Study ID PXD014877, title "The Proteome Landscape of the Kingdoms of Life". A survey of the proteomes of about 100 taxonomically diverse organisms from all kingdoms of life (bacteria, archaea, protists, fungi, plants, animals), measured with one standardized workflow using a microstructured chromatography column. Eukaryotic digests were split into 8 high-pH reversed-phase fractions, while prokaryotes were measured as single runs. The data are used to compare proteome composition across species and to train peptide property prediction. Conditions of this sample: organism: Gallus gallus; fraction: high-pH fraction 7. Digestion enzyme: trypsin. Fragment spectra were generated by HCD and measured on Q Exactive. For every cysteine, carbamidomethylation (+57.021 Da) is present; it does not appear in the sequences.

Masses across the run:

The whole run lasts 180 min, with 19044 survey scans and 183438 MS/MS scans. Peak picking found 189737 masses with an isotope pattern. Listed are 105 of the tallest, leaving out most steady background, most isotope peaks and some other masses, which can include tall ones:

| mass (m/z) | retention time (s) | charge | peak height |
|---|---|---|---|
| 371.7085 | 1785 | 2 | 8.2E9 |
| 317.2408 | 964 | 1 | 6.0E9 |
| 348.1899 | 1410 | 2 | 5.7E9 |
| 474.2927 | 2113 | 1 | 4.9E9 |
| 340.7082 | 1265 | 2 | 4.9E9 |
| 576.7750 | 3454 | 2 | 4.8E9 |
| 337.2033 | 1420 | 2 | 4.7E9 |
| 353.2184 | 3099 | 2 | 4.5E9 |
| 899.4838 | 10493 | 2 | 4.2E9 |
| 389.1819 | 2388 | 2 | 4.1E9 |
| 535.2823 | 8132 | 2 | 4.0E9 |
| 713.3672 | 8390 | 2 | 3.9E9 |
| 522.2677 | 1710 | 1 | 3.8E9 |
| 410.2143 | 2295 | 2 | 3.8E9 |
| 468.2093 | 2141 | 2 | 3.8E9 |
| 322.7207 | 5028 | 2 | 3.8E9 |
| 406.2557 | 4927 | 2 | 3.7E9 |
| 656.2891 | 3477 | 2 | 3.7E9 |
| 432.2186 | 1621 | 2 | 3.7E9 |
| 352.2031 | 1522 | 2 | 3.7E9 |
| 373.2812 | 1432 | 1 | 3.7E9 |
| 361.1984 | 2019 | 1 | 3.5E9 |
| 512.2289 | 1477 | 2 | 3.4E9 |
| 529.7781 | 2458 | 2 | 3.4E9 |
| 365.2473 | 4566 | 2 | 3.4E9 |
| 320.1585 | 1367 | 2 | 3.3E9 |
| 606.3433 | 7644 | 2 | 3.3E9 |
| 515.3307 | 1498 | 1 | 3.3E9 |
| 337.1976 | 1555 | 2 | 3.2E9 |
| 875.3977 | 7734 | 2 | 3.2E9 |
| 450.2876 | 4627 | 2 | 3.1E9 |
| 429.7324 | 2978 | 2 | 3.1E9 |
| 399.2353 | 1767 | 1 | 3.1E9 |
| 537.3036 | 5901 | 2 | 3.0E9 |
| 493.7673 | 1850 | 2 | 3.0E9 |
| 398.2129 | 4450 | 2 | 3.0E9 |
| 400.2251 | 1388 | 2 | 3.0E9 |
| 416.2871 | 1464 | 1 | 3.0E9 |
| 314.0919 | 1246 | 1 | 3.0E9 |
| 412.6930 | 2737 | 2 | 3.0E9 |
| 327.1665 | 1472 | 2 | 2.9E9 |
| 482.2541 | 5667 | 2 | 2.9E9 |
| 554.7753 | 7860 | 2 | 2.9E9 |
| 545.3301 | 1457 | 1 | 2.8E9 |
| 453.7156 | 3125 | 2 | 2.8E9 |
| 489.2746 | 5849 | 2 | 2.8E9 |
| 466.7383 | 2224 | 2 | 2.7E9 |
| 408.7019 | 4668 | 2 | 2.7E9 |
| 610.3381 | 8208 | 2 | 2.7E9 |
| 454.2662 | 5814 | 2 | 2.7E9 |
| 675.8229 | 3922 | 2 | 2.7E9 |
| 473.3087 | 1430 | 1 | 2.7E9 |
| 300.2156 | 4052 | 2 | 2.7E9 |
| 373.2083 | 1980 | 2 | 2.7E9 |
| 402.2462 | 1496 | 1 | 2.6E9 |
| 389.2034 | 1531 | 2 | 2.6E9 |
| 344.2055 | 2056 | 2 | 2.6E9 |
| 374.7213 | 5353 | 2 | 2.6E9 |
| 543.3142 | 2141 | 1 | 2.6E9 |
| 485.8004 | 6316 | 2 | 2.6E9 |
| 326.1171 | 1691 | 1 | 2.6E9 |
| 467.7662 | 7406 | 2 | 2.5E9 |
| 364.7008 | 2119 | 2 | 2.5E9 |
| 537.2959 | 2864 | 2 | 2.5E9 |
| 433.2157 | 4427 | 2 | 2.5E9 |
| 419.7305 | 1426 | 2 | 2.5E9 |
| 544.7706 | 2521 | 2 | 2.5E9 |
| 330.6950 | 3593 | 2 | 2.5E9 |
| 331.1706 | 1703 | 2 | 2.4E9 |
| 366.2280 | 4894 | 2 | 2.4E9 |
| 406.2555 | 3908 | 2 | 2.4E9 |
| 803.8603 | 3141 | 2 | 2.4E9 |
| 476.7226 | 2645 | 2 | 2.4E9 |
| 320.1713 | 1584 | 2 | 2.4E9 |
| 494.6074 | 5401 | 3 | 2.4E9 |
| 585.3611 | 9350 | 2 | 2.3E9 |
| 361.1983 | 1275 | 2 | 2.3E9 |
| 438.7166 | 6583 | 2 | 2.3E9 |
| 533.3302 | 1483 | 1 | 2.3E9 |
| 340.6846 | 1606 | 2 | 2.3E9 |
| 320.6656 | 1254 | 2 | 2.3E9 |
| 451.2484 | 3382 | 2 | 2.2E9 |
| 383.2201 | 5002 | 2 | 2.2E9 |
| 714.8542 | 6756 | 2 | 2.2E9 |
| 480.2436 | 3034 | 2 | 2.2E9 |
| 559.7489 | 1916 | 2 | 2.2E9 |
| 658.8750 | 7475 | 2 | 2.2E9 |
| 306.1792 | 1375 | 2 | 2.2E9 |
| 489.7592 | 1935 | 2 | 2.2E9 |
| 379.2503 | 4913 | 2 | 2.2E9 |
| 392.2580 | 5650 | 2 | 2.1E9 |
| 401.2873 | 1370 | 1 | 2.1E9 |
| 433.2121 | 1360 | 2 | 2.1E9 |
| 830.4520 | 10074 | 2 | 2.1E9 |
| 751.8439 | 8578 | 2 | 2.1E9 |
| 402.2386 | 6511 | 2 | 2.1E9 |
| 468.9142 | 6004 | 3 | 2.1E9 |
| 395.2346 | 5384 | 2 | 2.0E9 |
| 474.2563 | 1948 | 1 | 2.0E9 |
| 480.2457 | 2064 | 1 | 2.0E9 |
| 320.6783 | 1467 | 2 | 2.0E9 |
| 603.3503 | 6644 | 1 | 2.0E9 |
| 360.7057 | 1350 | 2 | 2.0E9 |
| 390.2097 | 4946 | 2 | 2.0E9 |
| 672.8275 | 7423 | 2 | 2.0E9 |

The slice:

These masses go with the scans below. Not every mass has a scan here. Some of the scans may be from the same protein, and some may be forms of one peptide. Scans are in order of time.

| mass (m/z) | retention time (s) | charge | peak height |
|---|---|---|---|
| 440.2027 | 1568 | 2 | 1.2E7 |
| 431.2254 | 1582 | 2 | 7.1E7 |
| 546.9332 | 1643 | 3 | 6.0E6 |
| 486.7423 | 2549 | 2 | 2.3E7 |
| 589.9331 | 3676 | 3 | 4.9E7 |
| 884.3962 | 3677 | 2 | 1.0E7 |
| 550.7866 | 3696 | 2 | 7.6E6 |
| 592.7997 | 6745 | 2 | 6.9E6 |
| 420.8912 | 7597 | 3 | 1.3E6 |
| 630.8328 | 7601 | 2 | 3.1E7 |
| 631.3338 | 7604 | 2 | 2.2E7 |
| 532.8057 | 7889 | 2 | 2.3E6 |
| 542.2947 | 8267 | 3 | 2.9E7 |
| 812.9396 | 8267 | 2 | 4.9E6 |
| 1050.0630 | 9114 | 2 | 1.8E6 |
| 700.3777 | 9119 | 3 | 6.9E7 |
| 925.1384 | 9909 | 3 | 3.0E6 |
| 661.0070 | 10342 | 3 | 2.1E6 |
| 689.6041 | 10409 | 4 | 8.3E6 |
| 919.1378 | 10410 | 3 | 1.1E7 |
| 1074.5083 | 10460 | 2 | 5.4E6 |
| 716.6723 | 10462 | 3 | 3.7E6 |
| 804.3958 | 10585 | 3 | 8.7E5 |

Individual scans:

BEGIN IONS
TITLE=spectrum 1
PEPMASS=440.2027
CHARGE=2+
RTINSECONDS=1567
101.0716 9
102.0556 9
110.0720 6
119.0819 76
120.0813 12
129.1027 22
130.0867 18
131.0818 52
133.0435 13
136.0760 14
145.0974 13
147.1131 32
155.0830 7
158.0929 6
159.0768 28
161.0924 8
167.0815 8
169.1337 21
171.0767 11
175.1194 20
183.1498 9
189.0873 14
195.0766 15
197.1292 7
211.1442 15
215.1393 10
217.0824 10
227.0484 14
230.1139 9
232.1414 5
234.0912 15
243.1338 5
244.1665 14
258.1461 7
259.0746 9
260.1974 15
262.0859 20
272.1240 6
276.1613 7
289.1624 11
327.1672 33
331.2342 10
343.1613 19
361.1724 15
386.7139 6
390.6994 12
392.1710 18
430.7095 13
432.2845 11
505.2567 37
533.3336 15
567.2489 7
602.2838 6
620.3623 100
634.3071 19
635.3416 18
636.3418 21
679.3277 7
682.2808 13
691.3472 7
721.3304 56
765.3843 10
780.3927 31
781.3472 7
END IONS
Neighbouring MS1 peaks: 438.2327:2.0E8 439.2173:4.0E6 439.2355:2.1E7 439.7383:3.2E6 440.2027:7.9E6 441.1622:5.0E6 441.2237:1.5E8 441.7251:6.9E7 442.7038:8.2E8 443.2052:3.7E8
Fragment ions:
* 175.1194 = y1
* 232.1414 = y2
* 392.1710 = y3
* 505.2567 = y4
* 721.3304 = y6
* 361.1724 = y6++
* 159.0768 = b2
* 158.0929 = y1-NH3
* 131.0818 = a2
* 102.0556 = Imm-E
* 133.0435 = Imm-C(cam)
Match: SASELCGR
Confidence in the match: moderate
Lower-ranked matches: SATDLCGR - very weak; SASEICGR - very weak

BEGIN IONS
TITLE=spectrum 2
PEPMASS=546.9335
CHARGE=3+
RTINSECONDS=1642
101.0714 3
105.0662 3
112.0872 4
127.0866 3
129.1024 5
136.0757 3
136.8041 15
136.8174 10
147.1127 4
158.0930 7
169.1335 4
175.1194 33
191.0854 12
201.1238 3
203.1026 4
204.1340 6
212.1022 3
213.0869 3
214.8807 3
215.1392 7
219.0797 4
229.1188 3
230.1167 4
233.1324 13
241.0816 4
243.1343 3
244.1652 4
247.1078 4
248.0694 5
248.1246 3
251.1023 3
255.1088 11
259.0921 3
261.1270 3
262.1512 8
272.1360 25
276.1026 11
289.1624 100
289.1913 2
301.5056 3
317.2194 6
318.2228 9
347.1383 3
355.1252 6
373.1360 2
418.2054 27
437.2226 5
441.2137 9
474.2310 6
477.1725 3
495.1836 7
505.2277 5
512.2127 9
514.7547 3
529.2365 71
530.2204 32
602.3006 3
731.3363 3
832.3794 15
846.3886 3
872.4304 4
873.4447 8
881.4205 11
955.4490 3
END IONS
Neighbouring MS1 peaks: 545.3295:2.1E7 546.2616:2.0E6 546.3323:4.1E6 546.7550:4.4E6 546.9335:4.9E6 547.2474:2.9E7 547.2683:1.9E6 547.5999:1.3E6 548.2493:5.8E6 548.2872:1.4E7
Fragment ions:
* 175.1194 = y1
* 418.2054 = y3
* 505.2277 = y4
* 881.4205 = y8
* 441.2137 = y8++
* 243.1343 = b2
* 158.0930 = y1-NH3
* 272.1360 = y2-H2O
* 602.3006 = b13-H2O++
* 215.1392 = a2
* 101.0714 = Imm-Q
* 112.0872 = Imm-R-NH3
Match: LEQGSAATPAAHSQDR
Confidence in the match: strong

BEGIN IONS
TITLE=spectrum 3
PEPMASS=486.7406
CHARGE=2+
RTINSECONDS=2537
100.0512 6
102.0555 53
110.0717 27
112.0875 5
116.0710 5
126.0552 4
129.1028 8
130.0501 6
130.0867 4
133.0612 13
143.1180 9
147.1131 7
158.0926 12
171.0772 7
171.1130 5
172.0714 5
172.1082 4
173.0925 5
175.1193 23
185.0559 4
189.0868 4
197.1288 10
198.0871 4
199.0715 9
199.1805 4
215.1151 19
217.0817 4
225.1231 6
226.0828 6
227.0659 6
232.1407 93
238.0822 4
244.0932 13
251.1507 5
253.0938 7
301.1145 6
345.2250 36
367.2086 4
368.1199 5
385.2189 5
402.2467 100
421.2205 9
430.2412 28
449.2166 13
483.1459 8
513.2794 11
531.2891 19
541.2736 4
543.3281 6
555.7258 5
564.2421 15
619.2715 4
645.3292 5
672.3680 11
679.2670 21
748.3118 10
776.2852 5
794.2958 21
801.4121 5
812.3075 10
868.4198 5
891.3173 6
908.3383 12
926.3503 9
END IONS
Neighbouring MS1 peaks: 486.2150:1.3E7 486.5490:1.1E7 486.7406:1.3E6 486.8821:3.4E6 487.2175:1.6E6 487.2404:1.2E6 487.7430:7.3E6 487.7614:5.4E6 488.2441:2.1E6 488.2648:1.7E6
Fragment ions:
* 175.1193 = y1
* 430.2412 = y4
* 543.3281 = y5
* 672.3680 = y6
* 801.4121 = y7
* 172.0714 = b2
* 301.1145 = b3
* 158.0926 = y1-NH3
* 102.0555 = Imm-E
* 112.0875 = Imm-R-NH3
Match: NGEEIPGTR
Confidence in the match: strong
Looks chimeric with: ESLHDDDNEGLGR [z=3] - b2 217.0817, y2 232.1407, y3 345.2250, y4 402.2467, y5 531.2891, y6 645.3292, b7 812.3075, b8 926.3503

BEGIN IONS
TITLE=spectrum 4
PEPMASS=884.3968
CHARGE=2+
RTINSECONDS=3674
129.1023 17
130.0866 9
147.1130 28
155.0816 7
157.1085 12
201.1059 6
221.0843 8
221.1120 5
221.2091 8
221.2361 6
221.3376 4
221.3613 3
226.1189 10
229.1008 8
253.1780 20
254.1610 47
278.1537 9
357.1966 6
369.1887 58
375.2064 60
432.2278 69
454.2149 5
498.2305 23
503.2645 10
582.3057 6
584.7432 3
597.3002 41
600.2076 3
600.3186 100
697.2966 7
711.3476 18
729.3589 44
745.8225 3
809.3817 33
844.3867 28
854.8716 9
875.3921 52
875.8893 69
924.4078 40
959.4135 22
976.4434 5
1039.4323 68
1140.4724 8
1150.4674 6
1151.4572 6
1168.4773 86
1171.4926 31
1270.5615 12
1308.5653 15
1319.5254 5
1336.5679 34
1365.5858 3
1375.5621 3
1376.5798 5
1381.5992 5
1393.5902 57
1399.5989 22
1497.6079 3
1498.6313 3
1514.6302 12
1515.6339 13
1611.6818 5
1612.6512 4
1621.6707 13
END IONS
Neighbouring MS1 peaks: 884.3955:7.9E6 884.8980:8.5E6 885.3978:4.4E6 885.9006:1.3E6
Fragment ions:
* 147.1130 = y1
* 278.1537 = y2
* 375.2064 = y3
* 432.2278 = y4
* 503.2645 = y5
* 600.3186 = y6
* 729.3589 = y7
* 844.3867 = y8
* 959.4135 = y9
* 1171.4926 = y11
* 1270.5615 = y12
* 1399.5989 = y13
* 1514.6302 = y14
* 1611.6818 = y15
* 254.1610 = b2
* 369.1887 = b3
* 498.2305 = b4
* 597.3002 = b5
* 809.3817 = b7
* 924.4078 = b8
* 1039.4323 = b9
* 1168.4773 = b10
* 584.7432 = b10++
* 1336.5679 = b12
* 1393.5902 = b13
* 697.2966 = b13++
* 745.8225 = b14++
* 1621.6707 = b15
* 129.1023 = y1-H2O
* 130.0866 = y1-NH3
* 357.1966 = y3-H2O
* 711.3476 = y7-H2O
* 1381.5992 = y13-H2O
* 1497.6079 = y14-NH3
* 1150.4674 = b10-H2O
* 1151.4572 = b10-NH3
* 1140.4724 = a10
* 1308.5653 = a12
* 1365.5858 = a13
* 875.3921 = p-H2O++
* 875.8893 = p-NH3++
* 155.0816 = internal GP
* 201.1059 = internal PM-CO
* 226.1189 = internal PAG
* 229.1008 = internal PM
* 454.2149 = internal PAGPM
* 1515.6339 = y14 13C
Match: RPDEVPDDDEPAGPMK
Confidence in the match: very strong

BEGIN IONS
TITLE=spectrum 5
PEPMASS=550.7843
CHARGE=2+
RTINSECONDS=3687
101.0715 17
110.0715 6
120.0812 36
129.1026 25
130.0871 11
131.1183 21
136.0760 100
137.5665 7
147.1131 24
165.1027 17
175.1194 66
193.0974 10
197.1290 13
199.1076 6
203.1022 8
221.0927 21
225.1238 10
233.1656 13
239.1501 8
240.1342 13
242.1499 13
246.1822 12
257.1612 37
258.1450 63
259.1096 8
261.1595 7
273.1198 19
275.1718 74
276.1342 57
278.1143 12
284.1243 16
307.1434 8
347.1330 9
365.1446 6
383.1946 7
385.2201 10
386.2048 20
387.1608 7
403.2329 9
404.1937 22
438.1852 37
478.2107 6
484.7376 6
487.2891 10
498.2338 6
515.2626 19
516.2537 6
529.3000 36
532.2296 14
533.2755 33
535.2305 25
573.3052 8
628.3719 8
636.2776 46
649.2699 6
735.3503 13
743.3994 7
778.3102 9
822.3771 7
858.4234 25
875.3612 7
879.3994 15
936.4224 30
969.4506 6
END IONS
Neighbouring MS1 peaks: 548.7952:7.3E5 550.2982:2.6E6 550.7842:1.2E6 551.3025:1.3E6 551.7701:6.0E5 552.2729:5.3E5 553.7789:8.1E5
Fragment ions:
* 147.1131 = y1
* 246.1822 = y2
* 529.3000 = y5
* 628.3719 = y6
* 743.3994 = y7
* 858.4234 = y8
* 242.1499 = b2
* 129.1026 = y1-H2O
* 130.0871 = y1-NH3
* 969.4506 = y9-NH3
* 484.7376 = y9-H2O++
* 225.1238 = b2-NH3
* 101.0715 = Imm-Q
Match: LQDDVPADVK via the M+1 peak
Confidence in the match: very strong

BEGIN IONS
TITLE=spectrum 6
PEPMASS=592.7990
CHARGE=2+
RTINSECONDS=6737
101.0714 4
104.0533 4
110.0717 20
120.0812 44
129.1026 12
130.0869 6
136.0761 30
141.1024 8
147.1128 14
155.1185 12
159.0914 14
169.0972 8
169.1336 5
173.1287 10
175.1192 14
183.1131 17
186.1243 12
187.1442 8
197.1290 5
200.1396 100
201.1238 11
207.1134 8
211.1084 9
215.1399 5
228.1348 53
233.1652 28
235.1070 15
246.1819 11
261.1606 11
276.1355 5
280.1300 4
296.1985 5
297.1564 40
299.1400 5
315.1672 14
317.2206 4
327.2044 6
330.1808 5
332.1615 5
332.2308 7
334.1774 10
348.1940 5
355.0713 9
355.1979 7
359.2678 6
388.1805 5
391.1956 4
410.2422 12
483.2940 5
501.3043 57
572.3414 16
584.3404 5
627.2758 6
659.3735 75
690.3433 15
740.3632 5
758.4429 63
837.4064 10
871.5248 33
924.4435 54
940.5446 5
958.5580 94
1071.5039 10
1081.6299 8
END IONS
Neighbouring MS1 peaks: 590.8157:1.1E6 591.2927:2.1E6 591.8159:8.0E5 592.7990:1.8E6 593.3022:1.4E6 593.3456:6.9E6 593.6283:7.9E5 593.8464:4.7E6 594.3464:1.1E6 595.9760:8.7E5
Fragment ions:
* 175.1192 = y1
* 391.1956 = y3
* 690.3433 = y6
* 837.4064 = y7
* 924.4435 = y8
* 1071.5039 = y9
* 261.1606 = b2
* 348.1940 = b3
* 330.1808 = b3-H2O
* 233.1652 = a2
* 120.0812 = Imm-F
Match: IFSFVAESER
Confidence in the match: strong

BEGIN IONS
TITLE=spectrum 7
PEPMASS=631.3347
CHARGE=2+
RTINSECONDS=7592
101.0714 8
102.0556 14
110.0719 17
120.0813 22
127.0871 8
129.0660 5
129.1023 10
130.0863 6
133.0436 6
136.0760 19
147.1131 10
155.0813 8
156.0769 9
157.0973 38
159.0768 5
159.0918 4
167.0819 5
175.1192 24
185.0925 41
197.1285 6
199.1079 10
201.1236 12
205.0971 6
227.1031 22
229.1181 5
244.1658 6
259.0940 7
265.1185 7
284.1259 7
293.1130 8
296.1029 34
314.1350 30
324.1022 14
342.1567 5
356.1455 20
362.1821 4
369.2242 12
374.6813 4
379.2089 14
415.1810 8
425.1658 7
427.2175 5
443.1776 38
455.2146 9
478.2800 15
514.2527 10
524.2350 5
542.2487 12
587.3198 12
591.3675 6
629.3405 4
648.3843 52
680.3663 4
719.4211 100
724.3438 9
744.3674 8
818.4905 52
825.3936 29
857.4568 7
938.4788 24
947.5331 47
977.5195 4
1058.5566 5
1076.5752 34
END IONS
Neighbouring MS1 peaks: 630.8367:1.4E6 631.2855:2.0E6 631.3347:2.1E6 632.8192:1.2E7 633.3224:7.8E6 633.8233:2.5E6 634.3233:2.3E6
Fragment ions:
* 175.1192 = y1
* 379.2089 = y3
* 478.2800 = y4
* 591.3675 = y5
* 648.3843 = y6
* 719.4211 = y7
* 818.4905 = y8
* 947.5331 = y9
* 1076.5752 = y10
* 587.3198 = y11++
* 185.0925 = b2
* 314.1350 = b3
* 443.1776 = b4
* 542.2487 = b5
* 362.1821 = y3-NH3
* 1058.5566 = y10-H2O
* 167.0819 = b2-H2O
* 425.1658 = b4-H2O
* 524.2350 = b5-H2O
* 157.0973 = a2
* 415.1810 = a4
* 514.2527 = a5
* 101.0714 = internal AG-CO
* 129.0660 = internal AG
* 199.1079 = internal PE-CO
* 201.1236 = internal EV-CO
* 205.0971 = internal GF
* 227.1031 = internal PE
* 229.1181 = internal EV
* 259.0940 = internal EE
* 356.1455 = internal PEE
* 455.2146 = internal PEEV
* 102.0556 = Imm-E
* 120.0813 = Imm-F
Match: SPEEVAGLVGFR via the M+1 peak
Confidence in the match: very strong

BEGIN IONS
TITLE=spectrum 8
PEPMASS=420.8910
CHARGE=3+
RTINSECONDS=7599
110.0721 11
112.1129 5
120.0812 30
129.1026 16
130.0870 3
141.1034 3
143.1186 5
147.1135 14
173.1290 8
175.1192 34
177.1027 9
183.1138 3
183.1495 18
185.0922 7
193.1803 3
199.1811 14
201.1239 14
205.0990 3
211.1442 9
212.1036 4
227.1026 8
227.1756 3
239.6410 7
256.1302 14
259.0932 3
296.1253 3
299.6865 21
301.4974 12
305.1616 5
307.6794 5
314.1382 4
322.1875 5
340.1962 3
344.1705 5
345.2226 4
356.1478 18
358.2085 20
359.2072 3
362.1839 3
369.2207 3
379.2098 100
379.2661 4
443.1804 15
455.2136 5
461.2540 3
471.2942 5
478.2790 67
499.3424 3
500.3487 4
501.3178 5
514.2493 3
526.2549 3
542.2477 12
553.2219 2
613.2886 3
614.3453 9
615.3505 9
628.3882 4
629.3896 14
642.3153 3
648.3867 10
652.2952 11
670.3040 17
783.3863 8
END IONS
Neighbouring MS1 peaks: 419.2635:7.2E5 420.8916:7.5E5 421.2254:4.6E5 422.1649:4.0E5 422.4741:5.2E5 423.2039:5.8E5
Fragment ions:
* 175.1192 = y1
* 322.1875 = y2
* 379.2098 = y3
* 478.2790 = y4
* 239.6410 = y4++
* 648.3867 = y6
* 185.0922 = b2
* 314.1382 = b3
* 443.1804 = b4
* 542.2477 = b5
* 613.2886 = b6
* 670.3040 = b7
* 783.3863 = b8
* 305.1616 = y2-NH3
* 362.1839 = y3-NH3
* 461.2540 = y4-NH3
* 296.1253 = b3-H2O
* 652.2952 = b7-H2O
* 514.2493 = a5
* 642.3153 = a7
* 177.1027 = internal GF-CO
* 205.0990 = internal GF
* 227.1026 = internal PE
* 259.0932 = internal EE
* 356.1478 = internal PEE
* 455.2136 = internal PEEV
* 526.2549 = internal PEEVA
* 120.0812 = Imm-F
Match: SPEEVAGLVGFR
Confidence in the match: very strong

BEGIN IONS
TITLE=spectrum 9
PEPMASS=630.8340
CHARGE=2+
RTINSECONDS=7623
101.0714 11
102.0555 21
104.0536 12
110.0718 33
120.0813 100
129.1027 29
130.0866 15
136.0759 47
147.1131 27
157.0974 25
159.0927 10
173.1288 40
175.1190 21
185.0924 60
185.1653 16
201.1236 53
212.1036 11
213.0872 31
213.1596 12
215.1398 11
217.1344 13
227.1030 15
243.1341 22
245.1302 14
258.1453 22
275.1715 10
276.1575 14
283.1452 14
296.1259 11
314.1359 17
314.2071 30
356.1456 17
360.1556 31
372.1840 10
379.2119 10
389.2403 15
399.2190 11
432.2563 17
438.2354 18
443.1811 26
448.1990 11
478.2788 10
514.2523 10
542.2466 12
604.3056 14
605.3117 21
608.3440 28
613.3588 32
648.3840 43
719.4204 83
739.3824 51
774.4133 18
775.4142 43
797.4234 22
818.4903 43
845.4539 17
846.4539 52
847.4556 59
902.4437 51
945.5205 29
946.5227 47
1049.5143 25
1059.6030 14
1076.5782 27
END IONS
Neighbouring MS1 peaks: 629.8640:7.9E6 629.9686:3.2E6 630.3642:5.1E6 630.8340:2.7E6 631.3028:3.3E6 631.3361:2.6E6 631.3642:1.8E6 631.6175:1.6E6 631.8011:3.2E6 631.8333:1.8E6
Same neutral mass as scan 8, in a different charge state and at about the same time. The peaks in common include scan 8's b2, b3, b4, b5, y1, y3, y4 and y6.
Fragment ions:
* 175.1190 = y1
* 379.2119 = y3
* 478.2788 = y4
* 648.3840 = y6
* 719.4204 = y7
* 818.4903 = y8
* 1076.5782 = y10
* 185.0924 = b2
* 314.1359 = b3
* 443.1811 = b4
* 542.2466 = b5
* 296.1259 = b3-H2O
* 157.0974 = a2
* 514.2523 = a5
* 356.1456 = internal PEE
* 102.0555 = Imm-E
* 120.0813 = Imm-F
Match: SPEEVAGLVGFR
Confidence in the match: very strong
Looks chimeric with: DPFYMGLYQK [z=2] - y1 147.1131, b2 213.0872, y2 275.1715, b3 360.1556, y3 438.2354, y5 608.3440, y6 739.3824, y7 902.4437, y8 1049.5143

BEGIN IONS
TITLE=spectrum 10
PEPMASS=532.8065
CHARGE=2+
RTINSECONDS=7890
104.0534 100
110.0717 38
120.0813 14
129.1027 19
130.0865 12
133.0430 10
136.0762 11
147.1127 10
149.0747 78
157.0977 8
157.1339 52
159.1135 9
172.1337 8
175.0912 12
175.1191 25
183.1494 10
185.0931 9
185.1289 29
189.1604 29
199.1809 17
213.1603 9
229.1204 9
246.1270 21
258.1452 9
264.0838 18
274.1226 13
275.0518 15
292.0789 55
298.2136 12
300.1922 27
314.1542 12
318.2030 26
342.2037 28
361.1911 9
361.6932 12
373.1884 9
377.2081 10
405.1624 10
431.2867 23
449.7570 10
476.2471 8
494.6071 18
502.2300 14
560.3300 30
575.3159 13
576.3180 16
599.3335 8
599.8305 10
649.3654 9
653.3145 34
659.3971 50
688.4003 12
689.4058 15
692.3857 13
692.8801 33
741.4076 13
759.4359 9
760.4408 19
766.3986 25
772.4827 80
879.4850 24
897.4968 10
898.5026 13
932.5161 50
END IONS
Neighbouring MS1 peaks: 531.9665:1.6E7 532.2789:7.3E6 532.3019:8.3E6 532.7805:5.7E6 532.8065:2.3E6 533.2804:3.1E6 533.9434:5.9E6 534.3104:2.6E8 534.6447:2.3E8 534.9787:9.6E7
Fragment ions:
* 147.1127 = y1
* 377.2081 = y3
* 653.3145 = y5
* 766.3986 = y6
* 879.4850 = y7
* 185.1289 = b2
* 298.2136 = b3
* 129.1027 = y1-H2O
* 130.0865 = y1-NH3
* 258.1452 = y2-H2O
* 157.1339 = a2
* 120.0813 = Imm-F
Match: ALLIFETEK via the M+1 peak
Confidence in the match: very strong

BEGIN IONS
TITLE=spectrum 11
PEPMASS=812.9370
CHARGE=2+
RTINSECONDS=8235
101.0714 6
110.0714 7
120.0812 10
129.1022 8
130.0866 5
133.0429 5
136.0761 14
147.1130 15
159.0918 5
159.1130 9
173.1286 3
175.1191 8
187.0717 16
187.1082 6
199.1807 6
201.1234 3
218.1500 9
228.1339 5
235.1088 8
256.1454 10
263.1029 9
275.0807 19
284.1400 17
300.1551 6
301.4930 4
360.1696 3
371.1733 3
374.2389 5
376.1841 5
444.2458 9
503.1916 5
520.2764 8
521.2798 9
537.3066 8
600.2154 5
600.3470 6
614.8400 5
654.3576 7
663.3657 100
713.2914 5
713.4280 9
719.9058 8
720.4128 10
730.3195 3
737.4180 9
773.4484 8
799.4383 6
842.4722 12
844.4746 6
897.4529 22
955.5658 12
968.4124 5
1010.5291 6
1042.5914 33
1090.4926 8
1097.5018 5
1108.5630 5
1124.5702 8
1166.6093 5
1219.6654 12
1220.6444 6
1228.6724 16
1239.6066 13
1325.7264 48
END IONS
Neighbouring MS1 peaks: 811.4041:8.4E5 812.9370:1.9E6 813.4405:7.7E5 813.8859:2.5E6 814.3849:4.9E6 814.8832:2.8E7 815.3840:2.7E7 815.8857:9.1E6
Fragment ions:
* 147.1130 = y1
* 218.1500 = y2
* 444.2458 = y4
* 600.3470 = y5
* 713.4280 = y6
* 842.4722 = y7
* 955.5658 = y8
* 1042.5914 = y9
* 1228.6724 = y10
* 614.8400 = y10++
* 1325.7264 = y11
* 663.3657 = y11++
* 719.9058 = y12++
* 187.0717 = b2
* 300.1551 = b3
* 129.1022 = y1-H2O
* 130.0866 = y1-NH3
* 201.1234 = y2-NH3
* 654.3576 = y11-H2O++
* 256.1454 = internal PW-CO
* 284.1400 = internal PW
* 371.1733 = internal PWS
* 159.0918 = Imm-W
* 720.4128 = y12++ 13C
Match: GEIPWSLELRPEAK
Confidence in the match: very strong

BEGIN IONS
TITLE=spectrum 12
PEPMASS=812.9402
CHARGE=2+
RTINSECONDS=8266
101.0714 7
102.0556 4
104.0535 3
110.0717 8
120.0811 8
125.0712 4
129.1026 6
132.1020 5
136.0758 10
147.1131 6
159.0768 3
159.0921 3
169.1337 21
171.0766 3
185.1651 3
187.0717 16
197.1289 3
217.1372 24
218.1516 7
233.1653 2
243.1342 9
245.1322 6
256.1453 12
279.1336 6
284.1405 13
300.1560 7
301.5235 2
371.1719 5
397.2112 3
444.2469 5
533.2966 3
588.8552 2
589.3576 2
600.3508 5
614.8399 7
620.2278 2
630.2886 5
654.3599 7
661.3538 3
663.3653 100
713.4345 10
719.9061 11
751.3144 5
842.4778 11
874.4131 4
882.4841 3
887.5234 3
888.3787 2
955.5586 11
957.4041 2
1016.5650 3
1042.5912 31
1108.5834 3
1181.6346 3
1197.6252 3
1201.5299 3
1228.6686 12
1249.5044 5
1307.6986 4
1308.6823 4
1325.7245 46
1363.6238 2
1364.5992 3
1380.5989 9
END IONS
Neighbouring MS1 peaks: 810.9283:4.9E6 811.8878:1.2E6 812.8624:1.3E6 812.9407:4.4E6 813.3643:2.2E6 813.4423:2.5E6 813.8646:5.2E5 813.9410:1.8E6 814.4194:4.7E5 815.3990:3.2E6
Same precursor as scan 11. Shared peaks include scan 11's y7, y8, y9, y10, y10++, y11, y11++ and y12++.
Fragment ions:
* 147.1131 = y1
* 218.1516 = y2
* 444.2469 = y4
* 600.3508 = y5
* 713.4345 = y6
* 842.4778 = y7
* 955.5586 = y8
* 1042.5912 = y9
* 1228.6686 = y10
* 614.8399 = y10++
* 1325.7245 = y11
* 663.3653 = y11++
* 719.9061 = y12++
* 187.0717 = b2
* 300.1560 = b3
* 397.2112 = b4
* 1181.6346 = b10
* 129.1026 = y1-H2O
* 654.3599 = y11-H2O++
* 159.0768 = a2
* 243.1342 = internal EI
* 256.1453 = internal PW-CO
* 284.1405 = internal PW
* 371.1719 = internal PWS
* 102.0556 = Imm-E
* 159.0921 = Imm-W
Match: GEIPWSLELRPEAK
Confidence in the match: very strong

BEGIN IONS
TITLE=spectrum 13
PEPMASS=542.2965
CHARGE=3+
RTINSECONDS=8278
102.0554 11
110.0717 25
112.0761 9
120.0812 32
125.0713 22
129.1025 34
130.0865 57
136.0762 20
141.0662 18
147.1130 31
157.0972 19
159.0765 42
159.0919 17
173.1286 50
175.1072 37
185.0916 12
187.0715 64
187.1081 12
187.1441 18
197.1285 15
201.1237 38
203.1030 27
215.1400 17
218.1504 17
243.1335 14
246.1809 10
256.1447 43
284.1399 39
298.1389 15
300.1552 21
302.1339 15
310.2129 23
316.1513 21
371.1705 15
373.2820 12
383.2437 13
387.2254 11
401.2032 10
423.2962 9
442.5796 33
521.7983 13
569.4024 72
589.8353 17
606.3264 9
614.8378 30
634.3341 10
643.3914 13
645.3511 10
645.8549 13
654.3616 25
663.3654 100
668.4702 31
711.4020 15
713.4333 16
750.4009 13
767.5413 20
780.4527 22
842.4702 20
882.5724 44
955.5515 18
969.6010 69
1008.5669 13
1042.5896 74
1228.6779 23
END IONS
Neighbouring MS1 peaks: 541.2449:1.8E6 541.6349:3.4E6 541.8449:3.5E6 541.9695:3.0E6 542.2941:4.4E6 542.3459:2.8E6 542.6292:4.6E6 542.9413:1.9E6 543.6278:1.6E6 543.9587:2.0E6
The same neutral mass as scan 12, at another charge and at about the same time. Recurring here: scan 12's y2, y6, y7, y8, y9, y10, y10++ and y11++.
Fragment ions:
* 147.1130 = y1
* 218.1504 = y2
* 713.4333 = y6
* 842.4702 = y7
* 955.5515 = y8
* 1042.5896 = y9
* 521.7983 = y9++
* 1228.6779 = y10
* 614.8378 = y10++
* 663.3654 = y11++
* 442.5796 = y11+++
* 187.0715 = b2
* 300.1552 = b3
* 129.1025 = y1-H2O
* 130.0865 = y1-NH3
* 201.1237 = y2-NH3
* 606.3264 = y10-NH3++
* 654.3616 = y11-H2O++
* 159.0765 = a2
* 298.1389 = internal PEA
* 371.1705 = internal PWS
* 102.0554 = Imm-E
* 159.0919 = Imm-W
Match: GEIPWSLELRPEAK
Confidence in the match: very strong
Looks chimeric with: ISDVVPVILK [z=2] - b3 316.1513, y3 373.2820, y5 569.4024, y6 668.4702, y7 767.5413, y8 882.5724, y9 969.6010

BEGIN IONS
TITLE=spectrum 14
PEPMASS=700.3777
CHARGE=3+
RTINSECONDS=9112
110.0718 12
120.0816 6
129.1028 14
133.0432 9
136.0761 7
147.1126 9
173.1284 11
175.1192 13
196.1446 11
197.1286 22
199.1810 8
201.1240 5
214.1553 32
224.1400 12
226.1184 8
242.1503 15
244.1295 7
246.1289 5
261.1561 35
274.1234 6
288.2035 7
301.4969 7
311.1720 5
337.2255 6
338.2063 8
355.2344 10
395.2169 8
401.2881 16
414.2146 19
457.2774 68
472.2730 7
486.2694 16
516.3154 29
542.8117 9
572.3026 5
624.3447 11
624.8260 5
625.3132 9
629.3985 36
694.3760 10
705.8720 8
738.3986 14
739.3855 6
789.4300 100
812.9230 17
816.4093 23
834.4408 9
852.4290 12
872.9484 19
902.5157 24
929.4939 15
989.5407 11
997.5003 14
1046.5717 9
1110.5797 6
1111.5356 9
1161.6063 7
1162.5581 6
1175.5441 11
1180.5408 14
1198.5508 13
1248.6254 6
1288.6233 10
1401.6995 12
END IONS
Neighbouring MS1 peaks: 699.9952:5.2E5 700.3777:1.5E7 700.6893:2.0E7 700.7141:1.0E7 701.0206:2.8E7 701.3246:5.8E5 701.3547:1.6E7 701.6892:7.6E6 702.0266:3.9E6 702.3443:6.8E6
Fragment ions:
* 147.1126 = y1
* 261.1561 = y2
* 457.2774 = y4
* 572.3026 = y5
* 834.4408 = y7
* 997.5003 = y8
* 1110.5797 = y9
* 816.4093 = y14++
* 872.9484 = y15++
* 929.4939 = y16++
* 242.1503 = b2
* 355.2344 = b3
* 989.5407 = b9
* 129.1028 = y1-H2O
* 244.1295 = y2-NH3
* 224.1400 = b2-H2O
* 337.2255 = b3-H2O
* 338.2063 = b3-NH3
* 738.3986 = b7-NH3
* 486.2694 = b9-H2O++
* 542.8117 = b10-H2O++
* 624.3447 = b11-H2O++
* 705.8720 = b12-H2O++
* 812.9230 = b14-H2O++
* 214.1553 = a2
* 694.3760 = p-H2O+++
* 197.1286 = internal PV
* 311.1720 = internal PVN
* 414.2146 = internal HLY
* 110.0718 = Imm-H
* 136.0761 = Imm-Y
Match: QLLLTEGPHLYYVDPVNK
Confidence in the match: very strong

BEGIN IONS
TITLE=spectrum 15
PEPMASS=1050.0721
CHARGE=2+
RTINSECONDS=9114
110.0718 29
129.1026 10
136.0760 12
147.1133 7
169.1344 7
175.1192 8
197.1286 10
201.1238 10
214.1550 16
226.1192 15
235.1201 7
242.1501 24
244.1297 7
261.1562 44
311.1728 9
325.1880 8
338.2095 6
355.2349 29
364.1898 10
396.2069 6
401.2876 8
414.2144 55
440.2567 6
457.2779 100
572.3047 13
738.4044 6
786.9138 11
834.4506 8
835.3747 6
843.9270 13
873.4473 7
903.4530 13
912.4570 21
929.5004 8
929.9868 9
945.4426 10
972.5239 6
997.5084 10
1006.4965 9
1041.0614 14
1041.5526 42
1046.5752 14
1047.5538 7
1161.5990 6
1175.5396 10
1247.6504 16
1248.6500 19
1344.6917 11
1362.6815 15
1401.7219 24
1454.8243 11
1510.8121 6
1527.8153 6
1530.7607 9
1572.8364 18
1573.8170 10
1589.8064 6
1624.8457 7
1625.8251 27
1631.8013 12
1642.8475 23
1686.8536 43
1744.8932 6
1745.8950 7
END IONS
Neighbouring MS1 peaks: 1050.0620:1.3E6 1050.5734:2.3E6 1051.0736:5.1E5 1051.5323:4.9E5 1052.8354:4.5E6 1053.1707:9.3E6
The same neutral mass as scan 14, in a different charge state and at about the same time. The peaks in common include that scan's b2, b3, y1, y2, y4, y5, y8 and y16++.
Fragment ions:
* 147.1133 = y1
* 261.1562 = y2
* 457.2779 = y4
* 572.3047 = y5
* 997.5084 = y8
* 1247.6504 = y10
* 1344.6917 = y11
* 1401.7219 = y12
* 1530.7607 = y13
* 1631.8013 = y14
* 1744.8932 = y15
* 929.5004 = y16++
* 242.1501 = b2
* 355.2349 = b3
* 1527.8153 = b13
* 1642.8475 = b14
* 129.1026 = y1-H2O
* 244.1297 = y2-NH3
* 440.2567 = y4-NH3
* 338.2095 = b3-NH3
* 738.4044 = b7-NH3
* 972.5239 = b9-NH3
* 1248.6500 = b11-NH3
* 1510.8121 = b13-NH3
* 1624.8457 = b14-H2O
* 1625.8251 = b14-NH3
* 214.1550 = a2
* 1041.0614 = p-H2O++
* 1041.5526 = p-NH3++
* 169.1344 = internal PV-CO
* 197.1286 = internal PV
* 235.1201 = internal PH
* 311.1728 = internal PVN
* 414.2144 = internal HLY
* 110.0718 = Imm-H
* 136.0760 = Imm-Y
* 1745.8950 = y15 13C
Match: QLLLTEGPHLYYVDPVNK
Confidence in the match: strong

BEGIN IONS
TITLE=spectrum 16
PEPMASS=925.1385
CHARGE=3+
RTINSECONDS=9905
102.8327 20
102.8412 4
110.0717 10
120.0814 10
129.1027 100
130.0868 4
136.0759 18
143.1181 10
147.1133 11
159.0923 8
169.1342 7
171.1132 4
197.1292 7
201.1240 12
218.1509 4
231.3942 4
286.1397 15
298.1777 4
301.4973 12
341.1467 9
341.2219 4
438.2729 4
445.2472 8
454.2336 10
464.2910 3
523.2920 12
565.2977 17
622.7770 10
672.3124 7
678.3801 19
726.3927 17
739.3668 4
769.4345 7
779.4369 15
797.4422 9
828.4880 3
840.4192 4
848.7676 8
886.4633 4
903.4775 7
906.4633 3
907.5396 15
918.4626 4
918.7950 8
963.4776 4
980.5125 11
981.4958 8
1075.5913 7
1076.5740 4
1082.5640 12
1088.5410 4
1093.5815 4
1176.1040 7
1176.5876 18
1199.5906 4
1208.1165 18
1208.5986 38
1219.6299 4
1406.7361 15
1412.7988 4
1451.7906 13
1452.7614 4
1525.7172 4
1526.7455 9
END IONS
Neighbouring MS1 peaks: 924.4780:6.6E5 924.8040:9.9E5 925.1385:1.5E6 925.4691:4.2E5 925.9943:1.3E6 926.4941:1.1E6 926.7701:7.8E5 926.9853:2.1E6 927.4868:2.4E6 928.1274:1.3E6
Fragment ions:
* 147.1133 = y1
* 218.1509 = y2
* 523.2920 = y5
* 739.3668 = y7
* 980.5125 = y9
* 1093.5815 = y10
* 981.4958 = y17++
* 1208.1165 = y21++
* 129.1027 = y1-H2O
* 130.0868 = y1-NH3
* 963.4776 = y9-NH3
* 1075.5913 = y10-H2O
* 1076.5740 = y10-NH3
* 1176.1040 = y21-CH4SO++
* 1199.5906 = y21-NH3++
* 565.2977 = b5-H2O
* 201.1240 = a2
* 918.4626 = p-H2O+++
* 918.7950 = p-NH3+++
* 341.1467 = internal PEN
* 341.2219 = internal NIL
* 454.2336 = internal PENI
* 110.0717 = Imm-H
* 120.0814 = Imm-F
Match: DLKPENILLNEDM(ox)HIQITDFGTAK via the M+2 peak
Confidence in the match: moderate
Lower-ranked matches: DLKPEN(deam)ILLNEDM(ox)HIQITDFGTAK via the M+1 peak - very weak
Either deamidation, or the instrument picked a heavier isotope.

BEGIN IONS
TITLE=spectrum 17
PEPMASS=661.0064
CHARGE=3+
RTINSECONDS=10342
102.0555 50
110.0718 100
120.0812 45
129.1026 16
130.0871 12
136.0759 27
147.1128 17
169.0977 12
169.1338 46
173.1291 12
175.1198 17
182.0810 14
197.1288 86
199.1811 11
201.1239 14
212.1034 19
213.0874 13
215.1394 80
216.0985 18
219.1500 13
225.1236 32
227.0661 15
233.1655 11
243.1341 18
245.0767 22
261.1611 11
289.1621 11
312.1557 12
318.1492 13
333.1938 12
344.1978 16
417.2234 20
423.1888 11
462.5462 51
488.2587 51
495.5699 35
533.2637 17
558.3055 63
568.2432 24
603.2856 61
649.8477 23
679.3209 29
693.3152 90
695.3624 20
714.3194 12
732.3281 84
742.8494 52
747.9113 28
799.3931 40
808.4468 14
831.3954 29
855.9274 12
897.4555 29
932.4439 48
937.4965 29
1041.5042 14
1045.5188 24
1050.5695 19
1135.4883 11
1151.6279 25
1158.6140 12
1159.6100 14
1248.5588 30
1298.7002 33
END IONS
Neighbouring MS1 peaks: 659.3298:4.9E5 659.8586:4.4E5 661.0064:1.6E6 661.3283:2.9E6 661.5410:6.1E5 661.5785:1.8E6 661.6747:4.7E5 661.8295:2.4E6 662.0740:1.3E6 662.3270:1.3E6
Fragment ions:
* 147.1128 = y1
* 333.1938 = y2
* 558.3055 = y4
* 695.3624 = y5
* 808.4468 = y6
* 937.4965 = y7
* 1050.5695 = y8
* 1151.6279 = y9
* 1298.7002 = y10
* 649.8477 = y10++
* 747.9113 = y12++
* 243.1341 = b2
* 129.1026 = y1-H2O
* 130.0871 = y1-NH3
* 225.1236 = b2-H2O
* 102.0555 = a1
* 215.1394 = a2
* 312.1557 = internal DPV
* 344.1978 = internal PVF
* 110.0718 = Imm-H
* 120.0812 = Imm-F
Match: ELEDPVFTLELHPQWK
Confidence in the match: very strong

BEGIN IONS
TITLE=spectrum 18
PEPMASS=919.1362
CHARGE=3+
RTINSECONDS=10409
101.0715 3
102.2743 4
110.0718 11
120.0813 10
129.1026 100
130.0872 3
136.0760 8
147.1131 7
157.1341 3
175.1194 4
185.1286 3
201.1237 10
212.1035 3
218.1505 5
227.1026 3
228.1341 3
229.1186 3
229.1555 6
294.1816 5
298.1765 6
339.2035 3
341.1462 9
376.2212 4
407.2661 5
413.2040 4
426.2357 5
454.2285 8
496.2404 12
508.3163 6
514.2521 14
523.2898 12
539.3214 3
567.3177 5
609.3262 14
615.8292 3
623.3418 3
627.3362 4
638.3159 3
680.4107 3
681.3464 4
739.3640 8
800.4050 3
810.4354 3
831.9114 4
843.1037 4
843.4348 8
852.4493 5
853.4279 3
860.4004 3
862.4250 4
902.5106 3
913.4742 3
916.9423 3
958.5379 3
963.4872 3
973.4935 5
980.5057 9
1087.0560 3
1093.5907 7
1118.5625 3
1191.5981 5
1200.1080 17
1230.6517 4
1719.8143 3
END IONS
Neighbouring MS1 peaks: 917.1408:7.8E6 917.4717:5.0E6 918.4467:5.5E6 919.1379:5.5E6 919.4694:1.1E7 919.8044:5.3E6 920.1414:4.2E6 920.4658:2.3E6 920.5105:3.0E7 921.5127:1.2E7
Fragment ions:
* 147.1131 = y1
* 218.1505 = y2
* 376.2212 = y4
* 523.2898 = y5
* 638.3159 = y6
* 739.3640 = y7
* 852.4493 = y8
* 980.5057 = y9
* 1093.5907 = y10
* 1230.6517 = y11
* 615.8292 = y11++
* 681.3464 = y12++
* 1719.8143 = y15
* 860.4004 = y15++
* 916.9423 = y16++
* 973.4935 = y17++
* 1087.0560 = y19++
* 1200.1080 = y21++
* 800.4050 = y21+++
* 843.1037 = y22+++
* 229.1186 = b2
* 810.4354 = b7
* 831.9114 = b14++
* 129.1026 = y1-H2O
* 130.0872 = y1-NH3
* 963.4872 = y9-NH3
* 1191.5981 = y21-NH3++
* 339.2035 = b3-H2O
* 567.3177 = b10-NH3++
* 201.1237 = a2
* 913.4742 = p-NH3+++
* 341.1462 = internal PEN
* 454.2285 = internal PENI
* 101.0715 = Imm-Q
* 110.0718 = Imm-H
* 120.0813 = Imm-F
* 843.4348 = y22+++ 13C
Match: DLKPENILLNEDMHIQITDFGTAK
Confidence in the match: very strong

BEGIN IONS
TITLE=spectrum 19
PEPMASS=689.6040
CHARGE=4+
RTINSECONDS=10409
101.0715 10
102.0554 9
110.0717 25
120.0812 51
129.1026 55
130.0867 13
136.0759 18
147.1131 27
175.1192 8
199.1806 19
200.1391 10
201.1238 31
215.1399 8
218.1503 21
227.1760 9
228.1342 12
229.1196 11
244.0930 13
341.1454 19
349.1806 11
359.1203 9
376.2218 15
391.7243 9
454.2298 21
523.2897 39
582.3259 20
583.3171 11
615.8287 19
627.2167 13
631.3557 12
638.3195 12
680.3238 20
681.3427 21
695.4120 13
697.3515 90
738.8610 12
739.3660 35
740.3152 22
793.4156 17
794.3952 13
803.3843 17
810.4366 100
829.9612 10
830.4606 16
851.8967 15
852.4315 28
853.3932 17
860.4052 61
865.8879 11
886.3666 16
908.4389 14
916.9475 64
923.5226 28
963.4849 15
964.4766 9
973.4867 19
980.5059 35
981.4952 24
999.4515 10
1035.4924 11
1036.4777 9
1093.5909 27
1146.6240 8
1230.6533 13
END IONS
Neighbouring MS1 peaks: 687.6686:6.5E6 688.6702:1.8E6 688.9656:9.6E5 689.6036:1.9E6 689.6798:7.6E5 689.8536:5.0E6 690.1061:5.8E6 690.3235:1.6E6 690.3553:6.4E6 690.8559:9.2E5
The same neutral mass as scan 18, at another charge and at about the same time. Shared peaks include that scan's y9, y10, y11, y11++, y12++, y15++, y16++ and y17++.
Fragment ions:
* 147.1131 = y1
* 218.1503 = y2
* 376.2218 = y4
* 523.2897 = y5
* 638.3195 = y6
* 739.3660 = y7
* 980.5059 = y9
* 1093.5909 = y10
* 1230.6533 = y11
* 615.8287 = y11++
* 681.3427 = y12++
* 738.8610 = y13++
* 803.3843 = y14++
* 860.4052 = y15++
* 916.9475 = y16++
* 973.4867 = y17++
* 229.1196 = b2
* 583.3171 = b5
* 697.3515 = b6
* 349.1806 = b6++
* 810.4366 = b7
* 923.5226 = b8
* 129.1026 = y1-H2O
* 130.0867 = y1-NH3
* 200.1391 = y2-H2O
* 963.4849 = y9-NH3
* 851.8967 = y15-NH3++
* 908.4389 = y16-NH3++
* 964.4766 = y17-H2O++
* 680.3238 = b6-NH3
* 793.4156 = b7-NH3
* 201.1238 = a2
* 199.1806 = internal IL-CO
* 215.1399 = internal IT
* 227.1760 = internal IL
* 228.1342 = internal NI
* 244.0930 = internal EN
* 341.1454 = internal PEN
* 359.1203 = internal NED
* 454.2298 = internal PENI
* 101.0715 = Imm-Q
* 102.0554 = Imm-E
* 110.0717 = Imm-H
* 120.0812 = Imm-F
Match: DLKPENILLNEDMHIQITDFGTAK
Confidence in the match: very strong

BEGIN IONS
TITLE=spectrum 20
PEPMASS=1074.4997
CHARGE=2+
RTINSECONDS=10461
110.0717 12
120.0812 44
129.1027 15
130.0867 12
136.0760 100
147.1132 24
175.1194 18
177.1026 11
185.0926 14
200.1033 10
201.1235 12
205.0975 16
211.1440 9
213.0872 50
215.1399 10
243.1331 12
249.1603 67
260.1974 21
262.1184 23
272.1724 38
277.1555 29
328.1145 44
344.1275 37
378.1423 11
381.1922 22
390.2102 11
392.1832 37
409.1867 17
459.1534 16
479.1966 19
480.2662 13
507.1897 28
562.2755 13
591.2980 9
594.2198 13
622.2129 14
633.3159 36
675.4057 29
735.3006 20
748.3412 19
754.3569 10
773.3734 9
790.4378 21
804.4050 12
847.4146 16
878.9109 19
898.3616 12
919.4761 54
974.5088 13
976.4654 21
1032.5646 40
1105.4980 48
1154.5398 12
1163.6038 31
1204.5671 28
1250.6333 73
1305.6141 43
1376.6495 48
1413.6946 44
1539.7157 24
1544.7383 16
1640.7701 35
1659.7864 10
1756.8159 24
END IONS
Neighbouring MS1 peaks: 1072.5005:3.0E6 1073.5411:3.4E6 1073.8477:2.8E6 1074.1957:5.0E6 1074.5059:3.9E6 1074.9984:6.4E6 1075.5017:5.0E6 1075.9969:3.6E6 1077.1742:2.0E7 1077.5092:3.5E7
Fragment ions:
* 147.1132 = y1
* 260.1974 = y2
* 675.4057 = y6
* 790.4378 = y7
* 919.4761 = y8
* 1032.5646 = y9
* 1163.6038 = y10
* 1250.6333 = y11
* 1413.6946 = y12
* 1544.7383 = y13
* 1756.8159 = y15
* 878.9109 = y15++
* 277.1555 = b2
* 392.1832 = b3
* 735.3006 = b6
* 898.3616 = b7
* 129.1027 = y1-H2O
* 130.0867 = y1-NH3
* 249.1603 = a2
* 185.0926 = internal DP-CO
* 213.0872 = internal DP
* 215.1399 = internal IE-CO
* 243.1331 = internal IE
* 328.1145 = internal DPD
* 344.1275 = internal PDM
* 459.1534 = internal DPDM
* 507.1897 = internal PDMY
* 136.0760 = Imm-Y
Match: YLDPDMYSMIEDSTNILK
Confidence in the match: very strong

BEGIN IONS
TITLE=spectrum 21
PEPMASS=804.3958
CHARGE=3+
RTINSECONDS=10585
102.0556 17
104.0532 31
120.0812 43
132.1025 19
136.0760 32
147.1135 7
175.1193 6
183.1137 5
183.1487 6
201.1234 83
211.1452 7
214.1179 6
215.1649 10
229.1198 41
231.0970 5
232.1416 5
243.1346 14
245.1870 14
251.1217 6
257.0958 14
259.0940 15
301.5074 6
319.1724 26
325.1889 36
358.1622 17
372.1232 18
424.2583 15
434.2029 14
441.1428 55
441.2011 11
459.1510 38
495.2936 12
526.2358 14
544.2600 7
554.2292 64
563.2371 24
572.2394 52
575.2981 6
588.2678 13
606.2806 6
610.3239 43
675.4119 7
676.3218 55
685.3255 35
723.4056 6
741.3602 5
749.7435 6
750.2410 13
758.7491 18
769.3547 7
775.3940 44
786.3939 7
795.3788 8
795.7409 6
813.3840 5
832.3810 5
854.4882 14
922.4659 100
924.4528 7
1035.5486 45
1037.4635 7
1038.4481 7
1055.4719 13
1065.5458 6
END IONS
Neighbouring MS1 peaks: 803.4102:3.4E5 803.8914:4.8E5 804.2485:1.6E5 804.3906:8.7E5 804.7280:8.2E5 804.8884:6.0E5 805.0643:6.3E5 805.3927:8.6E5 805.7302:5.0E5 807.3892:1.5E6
Fragment ions: no ion series assigned
Match: no reliable match

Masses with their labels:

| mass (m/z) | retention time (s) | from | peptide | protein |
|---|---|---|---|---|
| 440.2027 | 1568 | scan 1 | SASELCGR (I or L uncertain) | CDK5RAP1 |
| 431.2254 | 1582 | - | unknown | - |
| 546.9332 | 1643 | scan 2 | LEQGSAATPAAHSQDR | ARAP3 |
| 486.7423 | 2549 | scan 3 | NGEEIPGTR | NPTN |
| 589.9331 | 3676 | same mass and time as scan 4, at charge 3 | RPDEVPDDDEPAGPMK | NPTN |
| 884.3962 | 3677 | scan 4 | RPDEVPDDDEPAGPMK | NPTN |
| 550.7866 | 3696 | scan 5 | LQDDVPADVK via the M+1 peak | CDK5RAP1 |
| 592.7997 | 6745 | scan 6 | IFSFVAESER | ARAP3 |
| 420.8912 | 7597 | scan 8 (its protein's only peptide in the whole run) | SPEEVAGLVGFR | FMC1 (rests on one peptide) |
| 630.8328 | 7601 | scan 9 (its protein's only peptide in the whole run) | SPEEVAGLVGFR | FMC1 (rests on one peptide) |
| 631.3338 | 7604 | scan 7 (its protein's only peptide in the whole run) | SPEEVAGLVGFR via the M+1 peak | FMC1 (rests on one peptide) |
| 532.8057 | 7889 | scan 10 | ALLIFETEK via the M+1 peak | ARAP3 |
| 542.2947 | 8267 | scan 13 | GEIPWSLELRPEAK | PDPK1 |
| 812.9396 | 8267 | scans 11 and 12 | GEIPWSLELRPEAK | PDPK1 |
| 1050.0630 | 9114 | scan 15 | QLLLTEGPHLYYVDPVNK | PDPK1 |
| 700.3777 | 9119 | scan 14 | QLLLTEGPHLYYVDPVNK | PDPK1 |
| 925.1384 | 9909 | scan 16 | DLKPENILLNEDM(ox)HIQITDFGTAK via the M+2 peak (uncertain) | PDPK1 |
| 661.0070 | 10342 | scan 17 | ELEDPVFTLELHPQWK | ARAP3 |
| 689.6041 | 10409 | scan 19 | DLKPENILLNEDMHIQITDFGTAK | PDPK1 |
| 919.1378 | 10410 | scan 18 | DLKPENILLNEDMHIQITDFGTAK | PDPK1 |
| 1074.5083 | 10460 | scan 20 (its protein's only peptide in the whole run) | YLDPDMYSMIEDSTNILK | GPN3 (rests on one peptide) |
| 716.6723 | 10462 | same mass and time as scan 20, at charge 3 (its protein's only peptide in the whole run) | YLDPDMYSMIEDSTNILK | GPN3 (rests on one peptide) |
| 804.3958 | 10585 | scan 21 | unknown | - |

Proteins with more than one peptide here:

- Scans 1 and 5: 2 peptides of Mitochondrial tRNA methylthiotransferase CDK5RAP1 (CDK5RAP1, A0A8V0YXT4). These scans cover residues 746-755 and 793-800 of its 861 residues.
- Scans 2, 6, 10 and 17: 4 peptides of ArfGAP with RhoGAP domain, ankyrin repeat and PH domain 3 (ARAP3, A0A8V0YIJ2). These scans cover residues 135-150, 616-625, 877-885 and 1146-1161 of its 1736 residues.
- Scans 3 and 4: 2 peptides of Neuroplastin (NPTN, F1NI46). These scans cover residues 186-194 and 364-379 of its 397 residues.
- Scans 11, 12, 13, 14, 15, 16, 18 and 19: 3 peptides of 3-phosphoinositide-dependent protein kinase 1 (PDPK1, A0A8V0Z6Y0). These scans cover residues 211-234, 481-498 and 502-515 of its 559 residues.